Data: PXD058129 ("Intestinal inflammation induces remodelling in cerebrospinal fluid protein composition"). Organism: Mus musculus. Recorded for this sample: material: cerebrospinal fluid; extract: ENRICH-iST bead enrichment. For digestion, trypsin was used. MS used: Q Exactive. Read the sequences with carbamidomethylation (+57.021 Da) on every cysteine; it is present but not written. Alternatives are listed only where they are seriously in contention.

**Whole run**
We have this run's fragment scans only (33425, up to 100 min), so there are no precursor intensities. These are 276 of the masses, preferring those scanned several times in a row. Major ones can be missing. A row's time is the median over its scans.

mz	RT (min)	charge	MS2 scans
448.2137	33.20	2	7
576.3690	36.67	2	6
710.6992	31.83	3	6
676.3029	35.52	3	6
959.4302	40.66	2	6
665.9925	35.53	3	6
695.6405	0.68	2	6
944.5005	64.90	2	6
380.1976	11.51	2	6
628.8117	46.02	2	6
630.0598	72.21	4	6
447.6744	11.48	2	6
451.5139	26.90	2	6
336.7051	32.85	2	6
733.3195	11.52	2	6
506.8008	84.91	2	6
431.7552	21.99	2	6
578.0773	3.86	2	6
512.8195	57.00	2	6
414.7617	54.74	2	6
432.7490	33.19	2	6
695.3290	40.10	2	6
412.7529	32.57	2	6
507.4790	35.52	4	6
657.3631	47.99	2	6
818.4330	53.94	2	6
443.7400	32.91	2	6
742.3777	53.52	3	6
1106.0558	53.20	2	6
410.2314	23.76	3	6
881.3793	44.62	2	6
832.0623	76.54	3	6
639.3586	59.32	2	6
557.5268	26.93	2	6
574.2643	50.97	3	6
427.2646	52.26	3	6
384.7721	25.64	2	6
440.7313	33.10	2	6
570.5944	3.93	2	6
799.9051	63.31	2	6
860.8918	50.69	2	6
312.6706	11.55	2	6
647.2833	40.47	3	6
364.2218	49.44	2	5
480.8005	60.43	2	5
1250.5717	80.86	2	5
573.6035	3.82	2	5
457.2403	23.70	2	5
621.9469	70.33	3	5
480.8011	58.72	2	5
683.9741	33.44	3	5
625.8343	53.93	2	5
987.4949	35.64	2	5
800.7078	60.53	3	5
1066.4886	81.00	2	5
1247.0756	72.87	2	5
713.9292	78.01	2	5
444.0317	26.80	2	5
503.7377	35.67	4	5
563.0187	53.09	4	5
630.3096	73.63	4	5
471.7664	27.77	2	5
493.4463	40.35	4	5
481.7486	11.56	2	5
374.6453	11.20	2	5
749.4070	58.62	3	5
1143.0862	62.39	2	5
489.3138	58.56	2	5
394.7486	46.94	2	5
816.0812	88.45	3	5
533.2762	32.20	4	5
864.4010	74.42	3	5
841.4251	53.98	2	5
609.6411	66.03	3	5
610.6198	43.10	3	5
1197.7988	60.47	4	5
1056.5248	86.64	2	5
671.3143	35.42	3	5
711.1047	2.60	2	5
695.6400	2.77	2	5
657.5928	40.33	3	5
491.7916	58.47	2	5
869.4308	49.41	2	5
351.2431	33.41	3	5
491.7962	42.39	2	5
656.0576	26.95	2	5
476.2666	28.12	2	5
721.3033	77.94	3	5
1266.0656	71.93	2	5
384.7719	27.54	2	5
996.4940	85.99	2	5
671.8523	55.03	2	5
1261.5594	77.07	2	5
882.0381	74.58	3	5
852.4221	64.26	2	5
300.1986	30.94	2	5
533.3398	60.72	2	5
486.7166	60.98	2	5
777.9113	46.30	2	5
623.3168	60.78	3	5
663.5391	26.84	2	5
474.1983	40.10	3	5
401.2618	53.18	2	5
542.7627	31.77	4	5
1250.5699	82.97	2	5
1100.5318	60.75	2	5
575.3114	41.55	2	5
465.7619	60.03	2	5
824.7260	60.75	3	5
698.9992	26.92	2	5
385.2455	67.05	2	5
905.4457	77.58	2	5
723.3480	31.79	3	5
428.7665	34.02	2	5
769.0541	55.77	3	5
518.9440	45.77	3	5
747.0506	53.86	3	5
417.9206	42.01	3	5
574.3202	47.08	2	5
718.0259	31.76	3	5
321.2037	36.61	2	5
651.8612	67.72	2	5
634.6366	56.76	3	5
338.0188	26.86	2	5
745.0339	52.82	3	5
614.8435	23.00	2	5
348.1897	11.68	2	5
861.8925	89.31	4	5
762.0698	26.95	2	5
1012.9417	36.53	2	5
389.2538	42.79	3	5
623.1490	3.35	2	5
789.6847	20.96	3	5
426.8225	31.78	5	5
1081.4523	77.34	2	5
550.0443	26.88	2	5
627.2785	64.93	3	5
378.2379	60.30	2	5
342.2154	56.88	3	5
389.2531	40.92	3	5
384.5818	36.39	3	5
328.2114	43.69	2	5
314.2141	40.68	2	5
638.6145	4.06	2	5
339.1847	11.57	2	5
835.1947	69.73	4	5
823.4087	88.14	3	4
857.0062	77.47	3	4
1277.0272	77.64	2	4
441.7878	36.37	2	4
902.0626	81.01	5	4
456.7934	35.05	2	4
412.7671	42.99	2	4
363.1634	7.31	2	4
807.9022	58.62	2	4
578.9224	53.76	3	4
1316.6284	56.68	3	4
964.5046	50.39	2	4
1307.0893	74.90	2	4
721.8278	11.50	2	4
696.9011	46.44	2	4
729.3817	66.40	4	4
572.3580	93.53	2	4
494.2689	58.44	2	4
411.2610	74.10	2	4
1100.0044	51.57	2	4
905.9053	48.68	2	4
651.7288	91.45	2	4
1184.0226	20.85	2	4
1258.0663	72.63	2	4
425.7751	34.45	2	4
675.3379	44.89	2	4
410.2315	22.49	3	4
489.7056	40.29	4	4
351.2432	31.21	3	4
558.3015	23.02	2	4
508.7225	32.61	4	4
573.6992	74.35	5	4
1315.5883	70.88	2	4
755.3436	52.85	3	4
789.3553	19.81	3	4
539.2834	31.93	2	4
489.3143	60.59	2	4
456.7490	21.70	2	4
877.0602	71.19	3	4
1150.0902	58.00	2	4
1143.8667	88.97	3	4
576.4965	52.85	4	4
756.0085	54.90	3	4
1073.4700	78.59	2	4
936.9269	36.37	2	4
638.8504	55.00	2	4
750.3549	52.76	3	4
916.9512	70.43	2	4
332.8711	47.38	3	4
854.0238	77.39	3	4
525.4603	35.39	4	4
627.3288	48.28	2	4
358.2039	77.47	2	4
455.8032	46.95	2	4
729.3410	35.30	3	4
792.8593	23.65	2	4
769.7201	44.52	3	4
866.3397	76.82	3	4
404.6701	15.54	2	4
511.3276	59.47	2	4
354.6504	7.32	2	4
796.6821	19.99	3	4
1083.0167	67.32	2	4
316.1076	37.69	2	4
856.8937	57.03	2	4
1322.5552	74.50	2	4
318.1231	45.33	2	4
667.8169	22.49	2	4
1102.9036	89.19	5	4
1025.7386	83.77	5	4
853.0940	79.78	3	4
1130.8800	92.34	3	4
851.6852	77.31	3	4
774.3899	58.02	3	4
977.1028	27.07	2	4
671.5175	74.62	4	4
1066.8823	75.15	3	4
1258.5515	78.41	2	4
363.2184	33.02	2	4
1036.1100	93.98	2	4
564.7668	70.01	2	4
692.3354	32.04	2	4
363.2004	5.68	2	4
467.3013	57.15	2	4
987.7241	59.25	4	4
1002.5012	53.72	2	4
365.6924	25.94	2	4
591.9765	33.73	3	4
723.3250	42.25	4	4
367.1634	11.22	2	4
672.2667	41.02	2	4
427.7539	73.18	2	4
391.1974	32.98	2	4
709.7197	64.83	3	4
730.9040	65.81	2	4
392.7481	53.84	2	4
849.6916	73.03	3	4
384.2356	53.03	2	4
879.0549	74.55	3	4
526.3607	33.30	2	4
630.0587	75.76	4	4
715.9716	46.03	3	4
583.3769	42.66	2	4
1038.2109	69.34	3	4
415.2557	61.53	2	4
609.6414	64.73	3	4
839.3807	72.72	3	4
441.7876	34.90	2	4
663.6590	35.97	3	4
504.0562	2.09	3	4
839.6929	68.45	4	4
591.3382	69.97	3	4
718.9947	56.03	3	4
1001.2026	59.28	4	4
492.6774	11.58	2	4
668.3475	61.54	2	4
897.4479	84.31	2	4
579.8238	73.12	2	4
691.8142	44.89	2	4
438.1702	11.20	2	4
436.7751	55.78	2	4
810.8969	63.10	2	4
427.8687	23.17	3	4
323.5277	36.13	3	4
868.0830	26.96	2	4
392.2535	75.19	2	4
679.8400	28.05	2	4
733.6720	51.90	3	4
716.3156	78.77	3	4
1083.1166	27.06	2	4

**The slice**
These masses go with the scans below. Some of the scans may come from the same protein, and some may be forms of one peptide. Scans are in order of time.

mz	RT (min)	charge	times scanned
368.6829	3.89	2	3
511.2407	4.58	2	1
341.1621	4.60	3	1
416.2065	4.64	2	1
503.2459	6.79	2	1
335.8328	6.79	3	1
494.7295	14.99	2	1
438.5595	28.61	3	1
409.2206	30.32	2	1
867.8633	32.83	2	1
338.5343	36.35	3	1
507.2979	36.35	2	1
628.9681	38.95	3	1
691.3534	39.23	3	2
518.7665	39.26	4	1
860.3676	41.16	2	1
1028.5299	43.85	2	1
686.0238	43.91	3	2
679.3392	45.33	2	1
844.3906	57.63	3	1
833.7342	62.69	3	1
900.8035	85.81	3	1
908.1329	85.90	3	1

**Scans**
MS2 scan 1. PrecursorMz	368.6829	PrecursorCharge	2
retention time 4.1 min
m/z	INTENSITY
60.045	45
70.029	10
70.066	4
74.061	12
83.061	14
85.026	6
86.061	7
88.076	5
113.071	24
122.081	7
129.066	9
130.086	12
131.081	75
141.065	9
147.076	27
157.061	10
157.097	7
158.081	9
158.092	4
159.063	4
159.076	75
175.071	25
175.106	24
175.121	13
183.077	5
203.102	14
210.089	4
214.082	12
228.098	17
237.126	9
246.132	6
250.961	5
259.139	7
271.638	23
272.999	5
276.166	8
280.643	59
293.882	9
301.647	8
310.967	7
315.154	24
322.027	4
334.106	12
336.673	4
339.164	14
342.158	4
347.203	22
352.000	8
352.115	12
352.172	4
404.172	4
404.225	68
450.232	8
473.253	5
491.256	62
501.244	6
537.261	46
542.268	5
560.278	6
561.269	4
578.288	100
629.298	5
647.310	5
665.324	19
Fragment assignments: 60.045 (imm S), 74.061 (imm T), 129.066 (int GA), 131.081 (a2+), 141.065 (b2-H2O+), 147.076 (int SS-CO), 157.061 (int SS-H2O), 158.092 (y1-NH3+), 159.076 (b2+), 175.071 (int SS), 175.121 (y1+), 228.098 (b3-H2O+), 237.126 (y5-H2O++), 246.132 (y5++), 259.139 (y2-NH3+), 276.166 (y2+), 280.643 (y6-H2O++), 347.203 (y3+), 404.225 (y4+), 491.256 (y5+), 560.278 (y6-H2O+), 578.288 (y6+), 647.310 (y7-H2O+), 665.324 (y7+)
Ranking:
1) ASSSGATR (confidence 99%)
From: Gelsolin (Gsn, P13020)

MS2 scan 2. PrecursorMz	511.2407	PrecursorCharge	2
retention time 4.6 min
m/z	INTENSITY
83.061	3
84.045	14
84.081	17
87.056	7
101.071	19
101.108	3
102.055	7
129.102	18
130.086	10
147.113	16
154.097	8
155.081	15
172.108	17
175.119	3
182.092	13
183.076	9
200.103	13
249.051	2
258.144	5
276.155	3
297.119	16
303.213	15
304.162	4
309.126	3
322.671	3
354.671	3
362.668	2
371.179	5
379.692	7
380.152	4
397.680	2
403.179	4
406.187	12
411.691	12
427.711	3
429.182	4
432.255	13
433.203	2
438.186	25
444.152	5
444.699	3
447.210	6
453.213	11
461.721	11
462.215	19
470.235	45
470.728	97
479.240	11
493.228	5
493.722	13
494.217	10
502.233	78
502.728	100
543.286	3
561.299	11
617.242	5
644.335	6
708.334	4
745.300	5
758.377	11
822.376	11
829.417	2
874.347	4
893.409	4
Fragment assignments: 84.045 (imm E-H2O), 84.081 (imm K-NH3), 87.056 (imm N), 101.071 (a1+), 101.108 (imm K), 102.055 (imm E), 129.102 (y1-H2O+), 130.086 (y1-NH3+), 147.113 (y1+), 172.108 (a2+), 182.092 (b2-H2O+), 183.076 (b2-NH3+), 200.103 (b2+), 297.119 (b3-NH3+), 303.213 (y2+), 322.671 (y5-CH4SO++), 354.671 (y5++), 379.692 (y6-CH4SO++), 403.179 (y6-NH3++), 411.691 (y6++), 429.182 (b7-H2O++), 432.255 (y3+), 438.186 (b7++), 444.152 (b4-NH3+), 447.210 (y7++), 479.240 (parent-CH4SO++), 502.233 (parent-H2O++), 502.728 (parent-NH3++), 543.286 (y4-H2O+), 561.299 (y4+), 644.335 (y5-CH4SO+), 708.334 (y5+), 758.377 (y6-CH4SO+), 822.376 (y6+), 829.417 (y7-CH4SO+), 893.409 (y7+)
Ranking:
1) QANM(+15.99)EERK (confidence 99%)
From: Gelsolin (Gsn, P13020)

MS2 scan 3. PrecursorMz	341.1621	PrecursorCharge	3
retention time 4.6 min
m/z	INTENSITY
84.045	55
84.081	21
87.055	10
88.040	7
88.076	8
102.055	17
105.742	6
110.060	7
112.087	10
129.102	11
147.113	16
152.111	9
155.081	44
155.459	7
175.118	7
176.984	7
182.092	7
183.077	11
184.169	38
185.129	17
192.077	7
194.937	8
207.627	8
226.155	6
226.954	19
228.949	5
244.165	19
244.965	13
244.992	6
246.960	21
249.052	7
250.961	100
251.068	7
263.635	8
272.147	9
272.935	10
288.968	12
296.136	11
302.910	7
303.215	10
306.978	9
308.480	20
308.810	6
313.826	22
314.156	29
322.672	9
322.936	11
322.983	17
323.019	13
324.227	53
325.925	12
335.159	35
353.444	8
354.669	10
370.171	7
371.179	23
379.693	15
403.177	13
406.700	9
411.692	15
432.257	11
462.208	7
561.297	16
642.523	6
Same neutral mass as scan 2, in a different charge state and at about the same time. The peaks in common include that scan's y1+, y2+, y3+, y4+, y5++ and y6++.
Fragment assignments: 84.045 (imm E-H2O), 84.081 (imm K-NH3), 87.055 (imm N), 102.055 (imm E), 112.087 (imm R-NH3), 129.102 (y1-H2O+), 147.113 (y1+), 152.111 (y2++), 182.092 (b2-H2O+), 183.077 (b2-NH3+), 207.627 (y3-H2O++), 272.147 (y4-H2O++), 296.136 (b3-H2O+), 303.215 (y2+), 322.672 (y5-CH4SO++), 335.159 (parent-H2O+++), 354.669 (y5++), 379.693 (y6-CH4SO++), 403.177 (y6-NH3++), 411.692 (y6++), 432.257 (y3+), 561.297 (y4+)
Ranking:
1) QANM(+15.99)EERK (confidence 99%)
From: Gelsolin (Gsn, P13020)

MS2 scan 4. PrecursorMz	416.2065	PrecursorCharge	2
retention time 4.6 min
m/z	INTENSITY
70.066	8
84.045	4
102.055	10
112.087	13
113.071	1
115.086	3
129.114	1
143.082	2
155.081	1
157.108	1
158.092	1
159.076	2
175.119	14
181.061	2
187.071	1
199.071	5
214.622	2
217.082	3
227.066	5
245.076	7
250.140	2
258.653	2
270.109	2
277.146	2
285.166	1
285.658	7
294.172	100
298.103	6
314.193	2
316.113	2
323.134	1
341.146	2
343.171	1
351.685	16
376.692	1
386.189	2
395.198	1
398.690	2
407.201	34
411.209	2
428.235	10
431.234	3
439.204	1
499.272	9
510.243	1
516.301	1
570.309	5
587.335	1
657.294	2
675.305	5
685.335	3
Fragment assignments: 84.045 (imm E-H2O), 102.055 (a1+), 112.087 (imm R-NH3), 115.086 (int AA-CO), 129.114 (imm R), 143.082 (int AA), 157.108 (y1-H2O+), 158.092 (y1-NH3+), 159.076 (int DA-CO), 175.119 (y1+), 187.071 (int DA), 217.082 (a2+), 227.066 (b2-H2O+), 245.076 (b2+), 250.140 (y4-NH3++), 258.653 (y4++), 285.658 (y5-NH3++), 294.172 (y5++), 298.103 (b3-H2O+), 314.193 (y2-NH3+), 316.113 (b3+), 343.171 (y6-NH3++), 351.685 (y6++), 407.201 (parent-H2O++), 428.235 (y3-NH3+), 499.272 (y4-NH3+), 516.301 (y4+), 570.309 (y5-NH3+), 587.335 (y5+), 657.294 (b6+), 685.335 (y6-NH3+)
Ranking:
1) EDAANRR (confidence 80%)
2) another sequence or form (confidence 20%)
From: Gelsolin (Gsn, P13020), if the peptide is right

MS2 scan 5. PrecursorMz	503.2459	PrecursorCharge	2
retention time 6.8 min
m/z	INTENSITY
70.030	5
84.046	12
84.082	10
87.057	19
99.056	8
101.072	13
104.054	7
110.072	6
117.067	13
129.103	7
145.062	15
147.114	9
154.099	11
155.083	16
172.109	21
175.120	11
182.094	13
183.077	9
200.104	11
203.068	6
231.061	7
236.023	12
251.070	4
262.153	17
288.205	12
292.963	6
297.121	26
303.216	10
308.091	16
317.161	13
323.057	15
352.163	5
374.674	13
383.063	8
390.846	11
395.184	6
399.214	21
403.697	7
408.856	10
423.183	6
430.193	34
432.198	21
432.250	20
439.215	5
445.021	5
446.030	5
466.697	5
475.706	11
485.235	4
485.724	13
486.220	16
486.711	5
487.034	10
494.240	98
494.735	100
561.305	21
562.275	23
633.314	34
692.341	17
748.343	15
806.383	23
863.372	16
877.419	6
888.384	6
Against scan 3, the neutral mass is about 15.99 Da lighter. Recurring here: that scan's y1+, y2+ and y4+. Moved by the same mass, divided by the ion's charge: that scan's y6++ to 403.697.
Fragment assignments: 84.046 (imm E-H2O), 84.082 (imm K-NH3), 87.057 (imm N), 101.072 (a1+), 104.054 (imm M), 129.103 (y1-H2O+), 147.114 (y1+), 172.109 (a2+), 182.094 (b2-H2O+), 183.077 (b2-NH3+), 200.104 (b2+), 297.121 (b3-NH3+), 303.216 (y2+), 395.184 (y6-NH3++), 403.697 (y6++), 430.193 (b7++), 439.215 (y7++), 494.240 (parent-H2O++), 494.735 (parent-NH3++), 561.305 (y4+), 692.341 (y5+), 806.383 (y6+), 877.419 (y7+)
Ranking:
1) QANMEERK (confidence 90%)
From: Gelsolin (Gsn, P13020)
Likely co-fragmented peptide: GSNDAYHSR [z=2] - 145.062 (b2+), 175.120 (y1+), 262.153 (y2+), 399.214 (y3+), 562.275 (y4+), 633.314 (y5+), 748.343 (y6+)

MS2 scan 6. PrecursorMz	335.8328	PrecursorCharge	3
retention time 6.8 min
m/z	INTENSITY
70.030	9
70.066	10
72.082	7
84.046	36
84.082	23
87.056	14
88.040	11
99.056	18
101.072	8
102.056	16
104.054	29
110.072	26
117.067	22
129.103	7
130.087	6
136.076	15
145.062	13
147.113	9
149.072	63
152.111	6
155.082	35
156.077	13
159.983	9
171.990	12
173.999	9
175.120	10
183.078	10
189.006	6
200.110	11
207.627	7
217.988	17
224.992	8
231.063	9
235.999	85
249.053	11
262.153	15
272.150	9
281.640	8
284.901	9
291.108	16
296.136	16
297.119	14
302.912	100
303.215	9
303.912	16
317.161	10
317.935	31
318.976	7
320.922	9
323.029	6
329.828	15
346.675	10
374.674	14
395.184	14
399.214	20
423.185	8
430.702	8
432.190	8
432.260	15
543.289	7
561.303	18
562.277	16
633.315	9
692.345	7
The same neutral mass as scan 5, in a different charge state and at about the same time. Recurring here: scan 5's y1+, y2+, y4+ and y5+.
Fragment assignments: 84.046 (imm E-H2O), 84.082 (imm K-NH3), 87.056 (imm N), 101.072 (a1+), 102.056 (imm E), 104.054 (imm M), 129.103 (y1-H2O+), 130.087 (y1-NH3+), 147.113 (y1+), 152.111 (y2++), 183.078 (b2-NH3+), 207.627 (y3-H2O++), 272.150 (y4-H2O++), 296.136 (b3-H2O+), 297.119 (b3-NH3+), 303.215 (y2+), 329.828 (parent-H2O+++), 346.675 (y5++), 395.184 (y6-NH3++), 430.702 (y7-NH3++), 432.260 (y3+), 543.289 (y4-H2O+), 561.303 (y4+), 692.345 (y5+)
Ranking:
1) QANMEERK (confidence 90%)
From: Gelsolin (Gsn, P13020)

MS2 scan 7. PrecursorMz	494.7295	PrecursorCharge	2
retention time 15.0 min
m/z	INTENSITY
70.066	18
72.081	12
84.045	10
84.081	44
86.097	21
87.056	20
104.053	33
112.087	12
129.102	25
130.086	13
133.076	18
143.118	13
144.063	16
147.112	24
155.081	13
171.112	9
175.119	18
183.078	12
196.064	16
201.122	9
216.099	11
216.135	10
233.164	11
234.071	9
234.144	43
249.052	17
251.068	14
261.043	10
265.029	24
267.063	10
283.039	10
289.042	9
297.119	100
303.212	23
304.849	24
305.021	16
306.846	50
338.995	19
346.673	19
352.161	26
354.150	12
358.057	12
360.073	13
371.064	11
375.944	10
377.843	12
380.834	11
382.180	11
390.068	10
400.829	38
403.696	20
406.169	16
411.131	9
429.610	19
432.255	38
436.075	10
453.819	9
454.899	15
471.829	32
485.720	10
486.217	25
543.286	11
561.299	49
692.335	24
Compared with scan 6, this peptide measures about 17.03 Da lighter. The peaks in common include scan 6's y1+, y2+, y3+, y4+, y5+ and y5++.
Fragment assignments: 84.045 (a1+), 84.081 (imm K-NH3), 87.056 (imm N), 104.053 (imm M), 112.087 (imm R-NH3), 129.102 (y1-H2O+), 130.086 (y1-NH3+), 147.112 (y1+), 155.081 (a2+), 183.078 (b2+), 297.119 (b3+), 303.212 (y2+), 346.673 (y5++), 403.696 (y6++), 411.131 (b4-NH3+), 432.255 (y3+), 485.720 (parent-H2O++), 486.217 (parent-NH3++), 543.286 (y4-H2O+), 561.299 (y4+), 692.335 (y5+)
Ranking:
1) (-17.03)-QANMEERK (confidence 99%)
From: Gelsolin (Gsn, P13020)

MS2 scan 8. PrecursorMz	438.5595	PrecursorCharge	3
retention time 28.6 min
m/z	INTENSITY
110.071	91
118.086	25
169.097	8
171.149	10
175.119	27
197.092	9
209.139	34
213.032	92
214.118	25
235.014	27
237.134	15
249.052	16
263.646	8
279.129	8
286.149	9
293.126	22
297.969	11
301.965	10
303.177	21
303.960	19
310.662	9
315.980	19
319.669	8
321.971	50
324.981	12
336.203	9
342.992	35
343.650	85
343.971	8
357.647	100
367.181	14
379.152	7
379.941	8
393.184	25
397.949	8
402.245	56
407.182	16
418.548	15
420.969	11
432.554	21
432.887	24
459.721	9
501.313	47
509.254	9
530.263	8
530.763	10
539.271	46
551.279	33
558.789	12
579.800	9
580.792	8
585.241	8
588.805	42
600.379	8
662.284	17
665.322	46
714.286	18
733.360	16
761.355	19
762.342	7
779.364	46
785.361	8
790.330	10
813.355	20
Fragment assignments: none made
Ranking: not identified

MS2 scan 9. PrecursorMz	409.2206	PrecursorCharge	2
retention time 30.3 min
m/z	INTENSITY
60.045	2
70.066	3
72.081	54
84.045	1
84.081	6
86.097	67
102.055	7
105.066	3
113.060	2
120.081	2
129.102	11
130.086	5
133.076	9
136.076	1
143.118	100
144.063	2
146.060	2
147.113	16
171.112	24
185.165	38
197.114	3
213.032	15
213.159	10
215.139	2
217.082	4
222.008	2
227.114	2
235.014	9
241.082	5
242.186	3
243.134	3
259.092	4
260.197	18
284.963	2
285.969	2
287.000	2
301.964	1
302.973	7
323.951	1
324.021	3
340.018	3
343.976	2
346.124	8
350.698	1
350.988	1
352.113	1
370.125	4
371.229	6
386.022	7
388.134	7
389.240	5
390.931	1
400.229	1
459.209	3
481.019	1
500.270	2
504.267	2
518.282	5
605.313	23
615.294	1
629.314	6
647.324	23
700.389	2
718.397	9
Fragment assignments: 84.045 (imm E-H2O), 84.081 (imm K-NH3), 86.097 (imm L/I), 102.055 (imm E), 129.102 (y1-H2O+), 130.086 (y1-NH3+), 143.118 (a2+), 147.113 (y1+), 171.112 (b2+), 215.139 (int LE-CO), 241.082 (int EE-H2O), 242.186 (y2-H2O+), 243.134 (int LE), 259.092 (int EE), 260.197 (y2+), 370.125 (int EEE-H2O), 371.229 (y3-H2O+), 388.134 (int EEE), 389.240 (y3+), 500.270 (y4-H2O+), 518.282 (y4+), 629.314 (y5-H2O+), 647.324 (y5+)
Ranking:
1) GLEEELK (confidence 90%)
From: Complement C4-B (C4b, P01029) (or a close relative)

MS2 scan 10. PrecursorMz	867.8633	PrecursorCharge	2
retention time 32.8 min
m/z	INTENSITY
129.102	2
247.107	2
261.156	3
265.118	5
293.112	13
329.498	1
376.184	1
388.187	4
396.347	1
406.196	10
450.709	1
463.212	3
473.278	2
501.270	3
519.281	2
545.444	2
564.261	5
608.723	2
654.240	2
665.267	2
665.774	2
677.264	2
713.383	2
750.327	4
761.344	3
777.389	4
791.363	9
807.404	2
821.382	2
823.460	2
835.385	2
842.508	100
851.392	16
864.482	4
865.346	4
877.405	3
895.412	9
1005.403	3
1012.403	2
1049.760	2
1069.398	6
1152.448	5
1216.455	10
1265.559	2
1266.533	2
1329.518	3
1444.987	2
Fragment assignments: 129.102 (y1-H2O+), 261.156 (y2+), 265.118 (a2+), 293.112 (b2+), 376.184 (y3+), 388.187 (b3-H2O+), 406.196 (b3+), 463.212 (y4+), 501.270 (b4-H2O+), 519.281 (b4+), 564.261 (y5+), 608.723 (y11++), 665.267 (y12++), 665.774 (y12++ iso1), 750.327 (y7+), 865.346 (y8+), 1005.403 (y10-CH4SO+), 1012.403 (y9+), 1069.398 (y10+), 1152.448 (y11-CH4SO+), 1216.455 (y11+), 1329.518 (y12+)
Ranking:
1) EYLIM(+15.99)GM(+15.99)DGETSDNK (confidence 99%)
From: Complement C4-B (C4b, P01029) (or a close relative)

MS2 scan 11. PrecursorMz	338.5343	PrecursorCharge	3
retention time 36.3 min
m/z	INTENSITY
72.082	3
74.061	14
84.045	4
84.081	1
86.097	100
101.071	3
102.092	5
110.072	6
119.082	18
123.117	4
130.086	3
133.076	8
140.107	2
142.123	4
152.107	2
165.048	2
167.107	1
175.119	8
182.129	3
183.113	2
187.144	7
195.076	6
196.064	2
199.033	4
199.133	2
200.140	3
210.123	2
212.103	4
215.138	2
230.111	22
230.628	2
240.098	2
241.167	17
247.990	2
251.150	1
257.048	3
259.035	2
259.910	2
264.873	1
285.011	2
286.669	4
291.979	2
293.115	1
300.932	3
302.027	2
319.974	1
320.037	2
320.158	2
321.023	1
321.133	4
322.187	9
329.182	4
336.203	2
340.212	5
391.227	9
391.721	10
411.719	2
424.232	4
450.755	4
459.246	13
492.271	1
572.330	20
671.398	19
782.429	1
Fragment assignments: 72.082 (imm V), 74.061 (imm T), 84.045 (imm Q-NH3), 86.097 (imm L/I), 101.071 (imm Q), 110.072 (imm H), 175.119 (y1+), 187.144 (a2+), 212.103 (int TQ-H2O), 215.138 (b2+), 230.111 (int TQ), 251.150 (int LH), 286.669 (y4++), 322.187 (y2+), 329.182 (int TQV), 336.203 (y5++), 391.721 (y6-NH3++), 450.755 (y7++), 459.246 (y3+), 572.330 (y4+), 671.398 (y5+), 782.429 (y6-NH3+)
Ranking:
1) ITQVLHFR (confidence 99%)
From: Complement C4-B (C4b, P01029) (or a close relative)

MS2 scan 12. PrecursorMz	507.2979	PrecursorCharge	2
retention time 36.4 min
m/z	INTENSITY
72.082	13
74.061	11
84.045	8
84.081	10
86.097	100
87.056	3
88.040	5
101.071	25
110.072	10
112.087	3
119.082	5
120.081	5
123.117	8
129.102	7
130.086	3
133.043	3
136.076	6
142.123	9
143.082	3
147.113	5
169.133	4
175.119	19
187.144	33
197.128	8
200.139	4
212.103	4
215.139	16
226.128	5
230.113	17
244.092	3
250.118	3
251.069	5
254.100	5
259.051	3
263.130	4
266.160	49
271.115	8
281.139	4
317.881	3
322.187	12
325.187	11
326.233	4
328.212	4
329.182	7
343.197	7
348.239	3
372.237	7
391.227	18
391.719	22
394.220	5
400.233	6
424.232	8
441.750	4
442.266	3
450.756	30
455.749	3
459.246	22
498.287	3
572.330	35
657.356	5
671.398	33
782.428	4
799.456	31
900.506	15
Same neutral mass as scan 11, in a different charge state and at about the same time. Recurring here: scan 11's b2+, y1+, y2+, y3+, y4+, y5+ and y7++.
Fragment assignments: 72.082 (imm V), 74.061 (imm T), 84.045 (imm Q-NH3), 86.097 (imm L/I), 101.071 (imm Q), 110.072 (imm H), 112.087 (imm R-NH3), 120.081 (imm F), 175.119 (y1+), 187.144 (a2+), 197.128 (b2-H2O+), 212.103 (int TQ-H2O), 215.139 (b2+), 230.113 (int TQ), 322.187 (y2+), 325.187 (b3-H2O+), 329.182 (int TQV), 343.197 (b3+), 391.719 (y6-NH3++), 400.233 (y6++), 441.750 (y7-H2O++), 442.266 (b4+), 450.756 (y7++), 459.246 (y3+), 572.330 (y4+), 671.398 (y5+), 782.428 (y6-NH3+), 799.456 (y6+), 900.506 (y7+)
Ranking:
1) ITQVLHFR (confidence 99%)
From: Complement C4-B (C4b, P01029) (or a close relative)

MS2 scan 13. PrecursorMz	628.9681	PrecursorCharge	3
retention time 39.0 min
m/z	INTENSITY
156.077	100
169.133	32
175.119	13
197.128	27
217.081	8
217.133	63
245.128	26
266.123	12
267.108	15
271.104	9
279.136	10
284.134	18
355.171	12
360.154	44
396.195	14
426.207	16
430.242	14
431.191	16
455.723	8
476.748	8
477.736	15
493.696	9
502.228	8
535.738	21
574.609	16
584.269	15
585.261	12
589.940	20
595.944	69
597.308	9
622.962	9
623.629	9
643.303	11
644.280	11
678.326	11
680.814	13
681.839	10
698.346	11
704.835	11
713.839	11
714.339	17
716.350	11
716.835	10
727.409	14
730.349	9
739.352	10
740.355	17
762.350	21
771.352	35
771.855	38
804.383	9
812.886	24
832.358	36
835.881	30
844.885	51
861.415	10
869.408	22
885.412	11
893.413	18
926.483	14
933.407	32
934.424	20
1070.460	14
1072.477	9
Fragment assignments: 156.077 (y1+), 169.133 (a2+), 197.128 (b2+), 217.133 (int PF-CO), 245.128 (int PF), 266.123 (y2-H2O+), 267.108 (y2-NH3+), 284.134 (y2+), 355.171 (y3+), 360.154 (int PFD), 426.207 (y4+), 431.191 (int PFDA), 476.748 (b9++), 502.228 (int PFDAA), 535.738 (y10++), 595.944 (y17+++), 622.962 (parent-H2O+++), 644.280 (y6+), 678.326 (y13++), 681.839 (y14-CH4SO++), 704.835 (y14-H2O++), 713.839 (y14++), 714.339 (y14++ iso1), 730.349 (b14++), 739.352 (y15-CH4SO++), 762.350 (y15-H2O++), 771.352 (y15++), 771.855 (y15++ iso1), 812.886 (y16-CH4SO++), 832.358 (y8+), 835.881 (y16-H2O++), 844.885 (y16++), 861.415 (y17-CH4SO++), 869.408 (y9-CH4SO+), 893.413 (y17++), 933.407 (y9+), 1070.460 (y10+)
Ranking:
1) VPFDAATLHTSTAM(+15.99)AAQH (confidence 99%)
From: Gelsolin (Gsn, P13020)

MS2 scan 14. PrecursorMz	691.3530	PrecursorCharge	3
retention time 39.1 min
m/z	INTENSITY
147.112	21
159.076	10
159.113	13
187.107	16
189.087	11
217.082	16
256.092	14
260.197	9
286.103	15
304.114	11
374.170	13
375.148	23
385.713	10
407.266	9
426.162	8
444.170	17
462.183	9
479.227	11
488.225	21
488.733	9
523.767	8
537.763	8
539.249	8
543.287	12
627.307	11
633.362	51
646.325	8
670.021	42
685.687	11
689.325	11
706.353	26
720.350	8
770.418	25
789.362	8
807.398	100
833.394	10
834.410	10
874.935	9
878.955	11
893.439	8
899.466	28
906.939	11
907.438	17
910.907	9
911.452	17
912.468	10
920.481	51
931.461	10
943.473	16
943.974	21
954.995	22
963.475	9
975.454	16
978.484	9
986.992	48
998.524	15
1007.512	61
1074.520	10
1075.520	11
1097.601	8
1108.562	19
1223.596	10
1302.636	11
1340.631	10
Fragment assignments: 147.112 (y1+), 159.113 (a2+), 187.107 (b2+), 260.197 (y2+), 374.170 (int PEF), 385.713 (y6++), 407.266 (y3+), 479.227 (b9-H2O++), 488.225 (b9++), 537.763 (b10++), 543.287 (b5+), 633.362 (y5+), 670.021 (parent-CH4SO+++), 685.687 (parent-NH3+++), 720.350 (b13++), 770.418 (y6+), 833.394 (b15++), 878.955 (y15++), 899.466 (y7+), 906.939 (b16++), 907.438 (b16++ iso1), 911.452 (b9-CH4SO+), 943.473 (y16++), 943.974 (y16++ iso1), 954.995 (y17-CH4SO++), 963.475 (b17++), 975.454 (b9+), 978.484 (y17-NH3++), 986.992 (y17++), 998.524 (y8+), 1074.520 (b10+), 1075.520 (b10+ iso1), 1097.601 (y9+), 1302.636 (b12+)
Ranking:
1) VSEARPSTM(+15.99)VVEHPEFLK (confidence 99%)
From: Gelsolin (Gsn, P13020)

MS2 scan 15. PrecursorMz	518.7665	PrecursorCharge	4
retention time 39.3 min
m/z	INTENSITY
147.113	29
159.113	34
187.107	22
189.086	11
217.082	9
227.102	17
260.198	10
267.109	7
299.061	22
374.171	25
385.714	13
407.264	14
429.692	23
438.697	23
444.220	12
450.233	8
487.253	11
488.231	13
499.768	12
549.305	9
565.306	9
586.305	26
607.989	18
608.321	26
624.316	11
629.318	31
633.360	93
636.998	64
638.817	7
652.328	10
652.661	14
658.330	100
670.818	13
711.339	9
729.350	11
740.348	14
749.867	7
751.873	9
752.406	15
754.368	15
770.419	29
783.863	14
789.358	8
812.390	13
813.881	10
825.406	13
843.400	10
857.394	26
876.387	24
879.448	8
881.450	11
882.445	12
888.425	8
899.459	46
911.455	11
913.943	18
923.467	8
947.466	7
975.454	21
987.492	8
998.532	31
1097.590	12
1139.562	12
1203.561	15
Same neutral mass as scan 14, in a different charge state and at about the same time. Recurring here: scan 14's y2+, y3+, y5+, y6+, y6++, y7+, y8+ and y9+.
Fragment assignments: 147.113 (y1+), 159.113 (a2+), 187.107 (b2+), 189.086 (int ST), 217.082 (int SE), 227.102 (int PE), 260.198 (y2+), 267.109 (int EH), 374.171 (int PEF), 385.714 (y6++), 407.264 (y3+), 444.220 (int SEAR), 450.233 (y7++), 487.253 (int PEFL), 488.231 (b9++), 499.768 (y8++), 549.305 (y9++), 586.305 (y15+++), 629.318 (y16+++), 633.360 (y5+), 658.330 (y17+++), 711.339 (b13-H2O++), 752.406 (y6-H2O+), 770.419 (y6+), 881.450 (y7-H2O+), 882.445 (y7-H2O+ iso1), 899.459 (y7+), 911.455 (b9-CH4SO+), 947.466 (a9+), 975.454 (b9+), 998.532 (y8+), 1097.590 (y9+)
Ranking:
1) VSEARPSTM(+15.99)VVEHPEFLK (confidence 99%)
From: Gelsolin (Gsn, P13020)

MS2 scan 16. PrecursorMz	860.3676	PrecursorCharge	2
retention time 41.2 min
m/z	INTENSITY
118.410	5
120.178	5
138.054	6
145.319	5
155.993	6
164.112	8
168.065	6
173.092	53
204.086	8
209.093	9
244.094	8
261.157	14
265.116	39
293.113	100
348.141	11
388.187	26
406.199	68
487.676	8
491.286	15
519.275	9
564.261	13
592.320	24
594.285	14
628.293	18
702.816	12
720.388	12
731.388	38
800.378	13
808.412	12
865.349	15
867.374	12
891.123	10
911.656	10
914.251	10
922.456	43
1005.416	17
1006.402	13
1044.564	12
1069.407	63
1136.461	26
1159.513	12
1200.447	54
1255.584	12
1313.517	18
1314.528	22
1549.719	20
Fragment assignments: 261.157 (y2+), 265.116 (a2+), 293.113 (b2+), 388.187 (b3-H2O+), 406.199 (b3+), 491.286 (a4+), 519.275 (b4+), 564.261 (y5+), 865.349 (y8+), 1069.407 (y10+), 1200.447 (y11+), 1313.517 (y12+), 1314.528 (y12+ iso1)
Ranking:
1) EYLIMGM(+15.99)DGETSDNK isolated at M+1 (confidence 99%)
From: Complement C4-B (C4b, P01029) (or a close relative)

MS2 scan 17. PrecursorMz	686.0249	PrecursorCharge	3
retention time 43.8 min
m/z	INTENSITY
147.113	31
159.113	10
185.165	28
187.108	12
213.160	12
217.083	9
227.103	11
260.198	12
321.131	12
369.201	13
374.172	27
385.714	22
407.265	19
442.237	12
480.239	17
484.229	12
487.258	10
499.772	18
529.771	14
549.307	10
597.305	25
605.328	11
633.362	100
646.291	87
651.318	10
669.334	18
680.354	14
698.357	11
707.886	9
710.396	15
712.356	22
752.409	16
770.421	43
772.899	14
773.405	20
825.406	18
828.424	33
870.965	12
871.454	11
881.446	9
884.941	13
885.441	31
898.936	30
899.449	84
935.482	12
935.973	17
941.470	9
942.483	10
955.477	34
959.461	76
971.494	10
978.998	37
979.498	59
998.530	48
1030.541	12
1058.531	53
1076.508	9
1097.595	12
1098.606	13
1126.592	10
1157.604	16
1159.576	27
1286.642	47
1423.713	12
Relative to scan 15, this peptide measures about 15.98 Da lighter. Shared peaks include scan 15's y3+, y5+, y6+, y6++, y8+, y8++, y9+ and y9++. Shifted by that mass, divided by the ion's charge: that scan's b9+ to 959.461, b9++ to 480.239.
Fragment assignments: 147.113 (y1+), 159.113 (a2+), 187.108 (b2+), 217.083 (int SE), 227.103 (int PE), 260.198 (y2+), 374.172 (int PEF), 385.714 (y6++), 407.265 (y3+), 480.239 (b9++), 487.258 (int PEFL), 499.772 (y8++), 529.771 (b10++), 549.307 (y9++), 633.362 (y5+), 680.354 (parent-NH3+++), 712.356 (b13++), 752.409 (y6-H2O+), 770.421 (y6+), 825.406 (b15++), 828.424 (b8+), 870.965 (y15++), 881.446 (y7-H2O+), 898.936 (b16++), 935.482 (y16++), 955.477 (b17++), 959.461 (b9+), 978.998 (y17++), 979.498 (y17++ iso1), 998.530 (y8+), 1030.541 (a10+), 1058.531 (b10+), 1097.595 (y9+), 1098.606 (y9+ iso1), 1157.604 (b11+), 1286.642 (b12+), 1423.713 (b13+)
Ranking:
1) VSEARPSTMVVEHPEFLK (confidence 99%)
From: Gelsolin (Gsn, P13020)

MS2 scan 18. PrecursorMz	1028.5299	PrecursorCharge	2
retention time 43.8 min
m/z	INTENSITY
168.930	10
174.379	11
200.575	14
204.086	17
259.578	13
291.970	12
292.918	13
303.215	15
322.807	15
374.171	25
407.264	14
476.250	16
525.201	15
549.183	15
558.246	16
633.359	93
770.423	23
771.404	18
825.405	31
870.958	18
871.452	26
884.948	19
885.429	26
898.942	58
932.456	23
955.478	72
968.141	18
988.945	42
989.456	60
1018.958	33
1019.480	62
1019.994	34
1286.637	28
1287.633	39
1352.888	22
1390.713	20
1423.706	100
The same neutral mass as scan 17, at another charge and at about the same time. The peaks in common include that scan's b13+, b15++, b16++, b17++, y3+, y5+, y6+ and y15++.
Fragment assignments: 374.171 (int PEF), 407.264 (y3+), 633.359 (y5+), 770.423 (y6+), 825.405 (b15++), 870.958 (y15++), 871.452 (y15++ iso1), 898.942 (b16++), 955.478 (b17++), 1286.637 (b12+), 1287.633 (b12+ iso1), 1423.706 (b13+)
Ranking:
1) VSEARPSTMVVEHPEFLK (confidence 90%)
From: Gelsolin (Gsn, P13020)

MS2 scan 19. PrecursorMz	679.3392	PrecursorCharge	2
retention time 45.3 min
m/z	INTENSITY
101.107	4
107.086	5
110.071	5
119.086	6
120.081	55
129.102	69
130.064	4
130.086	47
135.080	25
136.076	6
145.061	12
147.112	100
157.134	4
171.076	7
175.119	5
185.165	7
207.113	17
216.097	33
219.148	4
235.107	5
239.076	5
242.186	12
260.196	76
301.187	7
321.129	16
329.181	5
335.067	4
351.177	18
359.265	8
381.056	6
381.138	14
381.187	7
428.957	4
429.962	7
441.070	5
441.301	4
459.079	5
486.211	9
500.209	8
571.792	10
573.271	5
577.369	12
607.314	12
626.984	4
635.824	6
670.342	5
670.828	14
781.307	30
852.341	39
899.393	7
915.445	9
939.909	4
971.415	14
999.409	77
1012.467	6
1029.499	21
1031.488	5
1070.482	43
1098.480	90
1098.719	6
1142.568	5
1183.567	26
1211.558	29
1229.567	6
Fragment assignments: 101.107 (imm K), 120.081 (imm F), 129.102 (y1-H2O+), 130.086 (y1-NH3+), 145.061 (b2+), 147.112 (y1+), 216.097 (b3+), 242.186 (y2-H2O+), 260.196 (y2+), 301.187 (a4+), 329.181 (b4+), 359.265 (y3+), 571.792 (y10++), 577.369 (y5+), 607.314 (y11++), 635.824 (y12++), 670.342 (parent-H2O++), 670.828 (parent-NH3++), 781.307 (b8+), 852.341 (b9+), 915.445 (y8+), 971.415 (a10+), 999.409 (b10+), 1012.467 (y9-NH3+), 1029.499 (y9+), 1070.482 (a11+), 1098.480 (b11+), 1142.568 (y10+), 1183.567 (a12+), 1211.558 (b12+)
Ranking:
1) SGALNSNDAFVLK plus a sodium ion in place of a proton (+21.982 Da), site not determined (confidence 90%)
From: Gelsolin (Gsn, P13020)

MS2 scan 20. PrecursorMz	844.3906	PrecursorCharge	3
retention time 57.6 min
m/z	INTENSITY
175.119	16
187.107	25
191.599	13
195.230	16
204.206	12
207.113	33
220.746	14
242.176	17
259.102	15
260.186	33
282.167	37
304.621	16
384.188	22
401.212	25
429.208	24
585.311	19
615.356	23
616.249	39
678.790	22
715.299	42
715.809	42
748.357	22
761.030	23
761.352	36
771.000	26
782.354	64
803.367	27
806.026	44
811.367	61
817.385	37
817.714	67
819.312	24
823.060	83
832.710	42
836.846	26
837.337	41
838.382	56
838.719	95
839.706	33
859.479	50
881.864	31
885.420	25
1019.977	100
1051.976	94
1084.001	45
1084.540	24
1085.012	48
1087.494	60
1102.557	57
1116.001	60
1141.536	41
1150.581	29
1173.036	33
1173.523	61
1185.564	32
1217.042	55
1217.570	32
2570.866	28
Fragment assignments: 175.119 (y1+), 187.107 (b2+), 259.102 (int SNG), 401.212 (a5+), 429.208 (b5+), 615.356 (y6+), 761.352 (y14-NH3++), 782.354 (y23+++), 811.367 (y24+++), 823.060 (parent-CH4SO+++), 838.382 (parent-H2O+++), 838.719 (parent-NH3+++), 859.479 (y8+), 1019.977 (y20-CH4SO++), 1051.976 (y20++), 1084.540 (y10-H2O+), 1087.494 (y21++), 1102.557 (y10+), 1116.001 (y22++), 1173.036 (y23++)
Ranking:
1) VSNGAGSM(+15.99)SVSLVADENPFAQGALR + a potassium ion in place of a proton (+37.956 Da) (site open) (confidence 40%)
2) another sequence or form (confidence 60%)
From: Gelsolin (Gsn, P13020), if the peptide is right

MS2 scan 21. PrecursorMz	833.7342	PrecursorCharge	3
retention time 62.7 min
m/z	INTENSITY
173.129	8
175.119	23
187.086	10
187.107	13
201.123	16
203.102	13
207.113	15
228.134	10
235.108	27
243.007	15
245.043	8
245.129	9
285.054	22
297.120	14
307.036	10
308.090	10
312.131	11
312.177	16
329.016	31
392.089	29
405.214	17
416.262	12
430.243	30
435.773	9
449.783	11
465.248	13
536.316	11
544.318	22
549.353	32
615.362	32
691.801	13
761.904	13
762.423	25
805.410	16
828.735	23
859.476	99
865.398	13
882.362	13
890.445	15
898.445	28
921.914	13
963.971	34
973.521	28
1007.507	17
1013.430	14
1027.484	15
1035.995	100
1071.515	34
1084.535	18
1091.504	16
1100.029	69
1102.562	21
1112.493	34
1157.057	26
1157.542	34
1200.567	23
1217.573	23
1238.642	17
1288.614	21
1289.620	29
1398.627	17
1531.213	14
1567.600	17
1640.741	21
Fragment assignments: none made
Ranking: unknown

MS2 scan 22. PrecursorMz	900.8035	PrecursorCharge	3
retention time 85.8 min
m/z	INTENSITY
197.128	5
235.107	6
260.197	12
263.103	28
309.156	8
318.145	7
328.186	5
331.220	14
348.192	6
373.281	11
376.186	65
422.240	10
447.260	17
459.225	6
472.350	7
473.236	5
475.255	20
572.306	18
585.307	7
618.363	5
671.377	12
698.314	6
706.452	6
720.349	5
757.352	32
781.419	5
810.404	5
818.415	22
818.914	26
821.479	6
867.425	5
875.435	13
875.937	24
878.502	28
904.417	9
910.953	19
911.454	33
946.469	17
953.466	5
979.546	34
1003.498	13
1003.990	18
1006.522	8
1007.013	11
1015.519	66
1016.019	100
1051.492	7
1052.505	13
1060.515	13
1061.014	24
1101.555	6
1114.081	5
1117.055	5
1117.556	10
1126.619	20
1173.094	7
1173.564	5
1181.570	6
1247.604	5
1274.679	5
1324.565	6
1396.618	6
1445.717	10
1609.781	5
Fragment assignments: 235.107 (a2+), 260.197 (y2+), 263.103 (b2+), 309.156 (int PPN), 328.186 (int DLV), 348.192 (a3+), 373.281 (y3+), 376.186 (b3+), 422.240 (int PPNL), 447.260 (a4+), 472.350 (y4+), 475.255 (b4+), 572.306 (b5+), 585.307 (int PPNLY), 618.363 (int PVPPNL), 671.377 (b6+), 706.452 (y6+), 821.479 (y7+), 878.502 (y8+), 979.546 (y9+), 1006.522 (y18-H2O++), 1007.013 (y18-NH3++), 1015.519 (y18++), 1016.019 (y18++ iso1), 1126.619 (y10+)
Ranking:
1) FDLVPVPPNLYGDFFTGDAYVILK (confidence 99%)
From: Gelsolin (Gsn, P13020)

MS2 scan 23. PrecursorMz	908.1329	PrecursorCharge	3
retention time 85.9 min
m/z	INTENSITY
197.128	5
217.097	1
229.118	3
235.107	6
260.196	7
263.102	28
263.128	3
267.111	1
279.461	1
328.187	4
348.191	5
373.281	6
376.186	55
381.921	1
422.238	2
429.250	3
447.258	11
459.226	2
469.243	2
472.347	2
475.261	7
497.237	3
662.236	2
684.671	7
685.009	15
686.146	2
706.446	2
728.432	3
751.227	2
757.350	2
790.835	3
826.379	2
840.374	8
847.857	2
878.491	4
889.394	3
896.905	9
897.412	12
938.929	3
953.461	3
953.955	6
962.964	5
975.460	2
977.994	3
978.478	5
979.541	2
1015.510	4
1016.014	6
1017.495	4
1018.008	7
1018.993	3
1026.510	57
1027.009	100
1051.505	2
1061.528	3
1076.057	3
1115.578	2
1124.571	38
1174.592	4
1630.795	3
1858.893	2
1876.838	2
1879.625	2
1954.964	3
Compared with scan 22, the neutral mass is about 21.99 Da heavier. Shared peaks include that scan's b2+, b3+, b4+, y2+, y3+, y4+, y6+ and y8+. Moved by the same mass, divided by the ion's charge: scan 22's y18++ to 1026.510.
Fragment assignments: 197.128 (int VP), 229.118 (int DL), 235.107 (a2+), 260.196 (y2+), 263.102 (b2+), 328.187 (int DLV), 348.191 (a3+), 373.281 (y3+), 376.186 (b3+), 422.238 (int PPNL), 447.258 (a4+), 472.347 (y4+), 475.261 (b4+), 706.446 (y6+), 878.491 (y8+), 977.994 (y17++), 979.541 (b9+), 1017.495 (y18-H2O++), 1018.008 (y18-NH3++), 1026.510 (y18++), 1027.009 (y18++ iso1), 1076.057 (y19++), 1115.578 (y20-H2O++), 1124.571 (y20++), 1630.795 (y14+), 1954.964 (y17+)
Ranking:
1) FDLVPVPPNLYGDFFTGDAYVILK with a sodium ion in place of a proton (+21.982 Da); the site is not settled (confidence 90%)
From: Gelsolin (Gsn, P13020)

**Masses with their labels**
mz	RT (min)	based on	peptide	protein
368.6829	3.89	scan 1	ASSSGATR	Gsn
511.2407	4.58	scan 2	QANM(+15.99)EERK	Gsn
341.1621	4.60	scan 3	QANM(+15.99)EERK	Gsn
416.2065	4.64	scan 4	EDAANRR (uncertain)	Gsn, if the peptide is right
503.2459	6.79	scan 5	QANMEERK	Gsn
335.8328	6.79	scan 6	QANMEERK	Gsn
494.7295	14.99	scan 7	(-17.03)-QANMEERK	Gsn
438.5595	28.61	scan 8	unlabelled	-
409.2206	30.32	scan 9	GLEEELK	C4b (or a close relative)
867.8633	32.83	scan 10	EYLIM(+15.99)GM(+15.99)DGETSDNK	C4b (or a close relative)
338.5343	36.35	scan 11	ITQVLHFR	C4b (or a close relative)
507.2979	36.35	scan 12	ITQVLHFR	C4b (or a close relative)
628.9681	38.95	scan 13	VPFDAATLHTSTAM(+15.99)AAQH	Gsn
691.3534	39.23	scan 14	VSEARPSTM(+15.99)VVEHPEFLK	Gsn
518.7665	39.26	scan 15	VSEARPSTM(+15.99)VVEHPEFLK	Gsn
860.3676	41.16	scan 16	EYLIMGM(+15.99)DGETSDNK isolated at M+1	C4b (or a close relative)
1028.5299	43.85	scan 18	VSEARPSTMVVEHPEFLK	Gsn
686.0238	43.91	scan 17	VSEARPSTMVVEHPEFLK	Gsn
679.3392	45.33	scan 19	SGALNSNDAFVLK plus a sodium ion in place of a proton (+21.982 Da), site not determined	Gsn
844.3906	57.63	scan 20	VSNGAGSM(+15.99)SVSLVADENPFAQGALR + a potassium ion in place of a proton (+37.956 Da) (site open) (only a guess)	Gsn, if the peptide is right
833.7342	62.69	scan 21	unlabelled	-
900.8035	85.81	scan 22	FDLVPVPPNLYGDFFTGDAYVILK	Gsn
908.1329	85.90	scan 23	FDLVPVPPNLYGDFFTGDAYVILK, carrying a sodium ion in place of a proton (+21.982 Da) at an undetermined site	Gsn

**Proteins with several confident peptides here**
- Scans 1, 2, 3, 5, 6, 7, 13, 14, 15, 17, 18, 19, 22 and 23: 6 peptides of Gelsolin (Gsn, P13020). These scans cover residues 42-59, 74-97, 347-354, 418-435, 568-575 and 583-595 of its 780 residues. Scans 4 and 20 may belong here too.
- Scans 9, 10, 11, 12 and 16: 3 peptides of Complement C4-B (C4b, P01029). These scans cover residues 1349-1355, 1641-1648 and 1676-1690 of its 1738 residues. Each could also come from a close relative.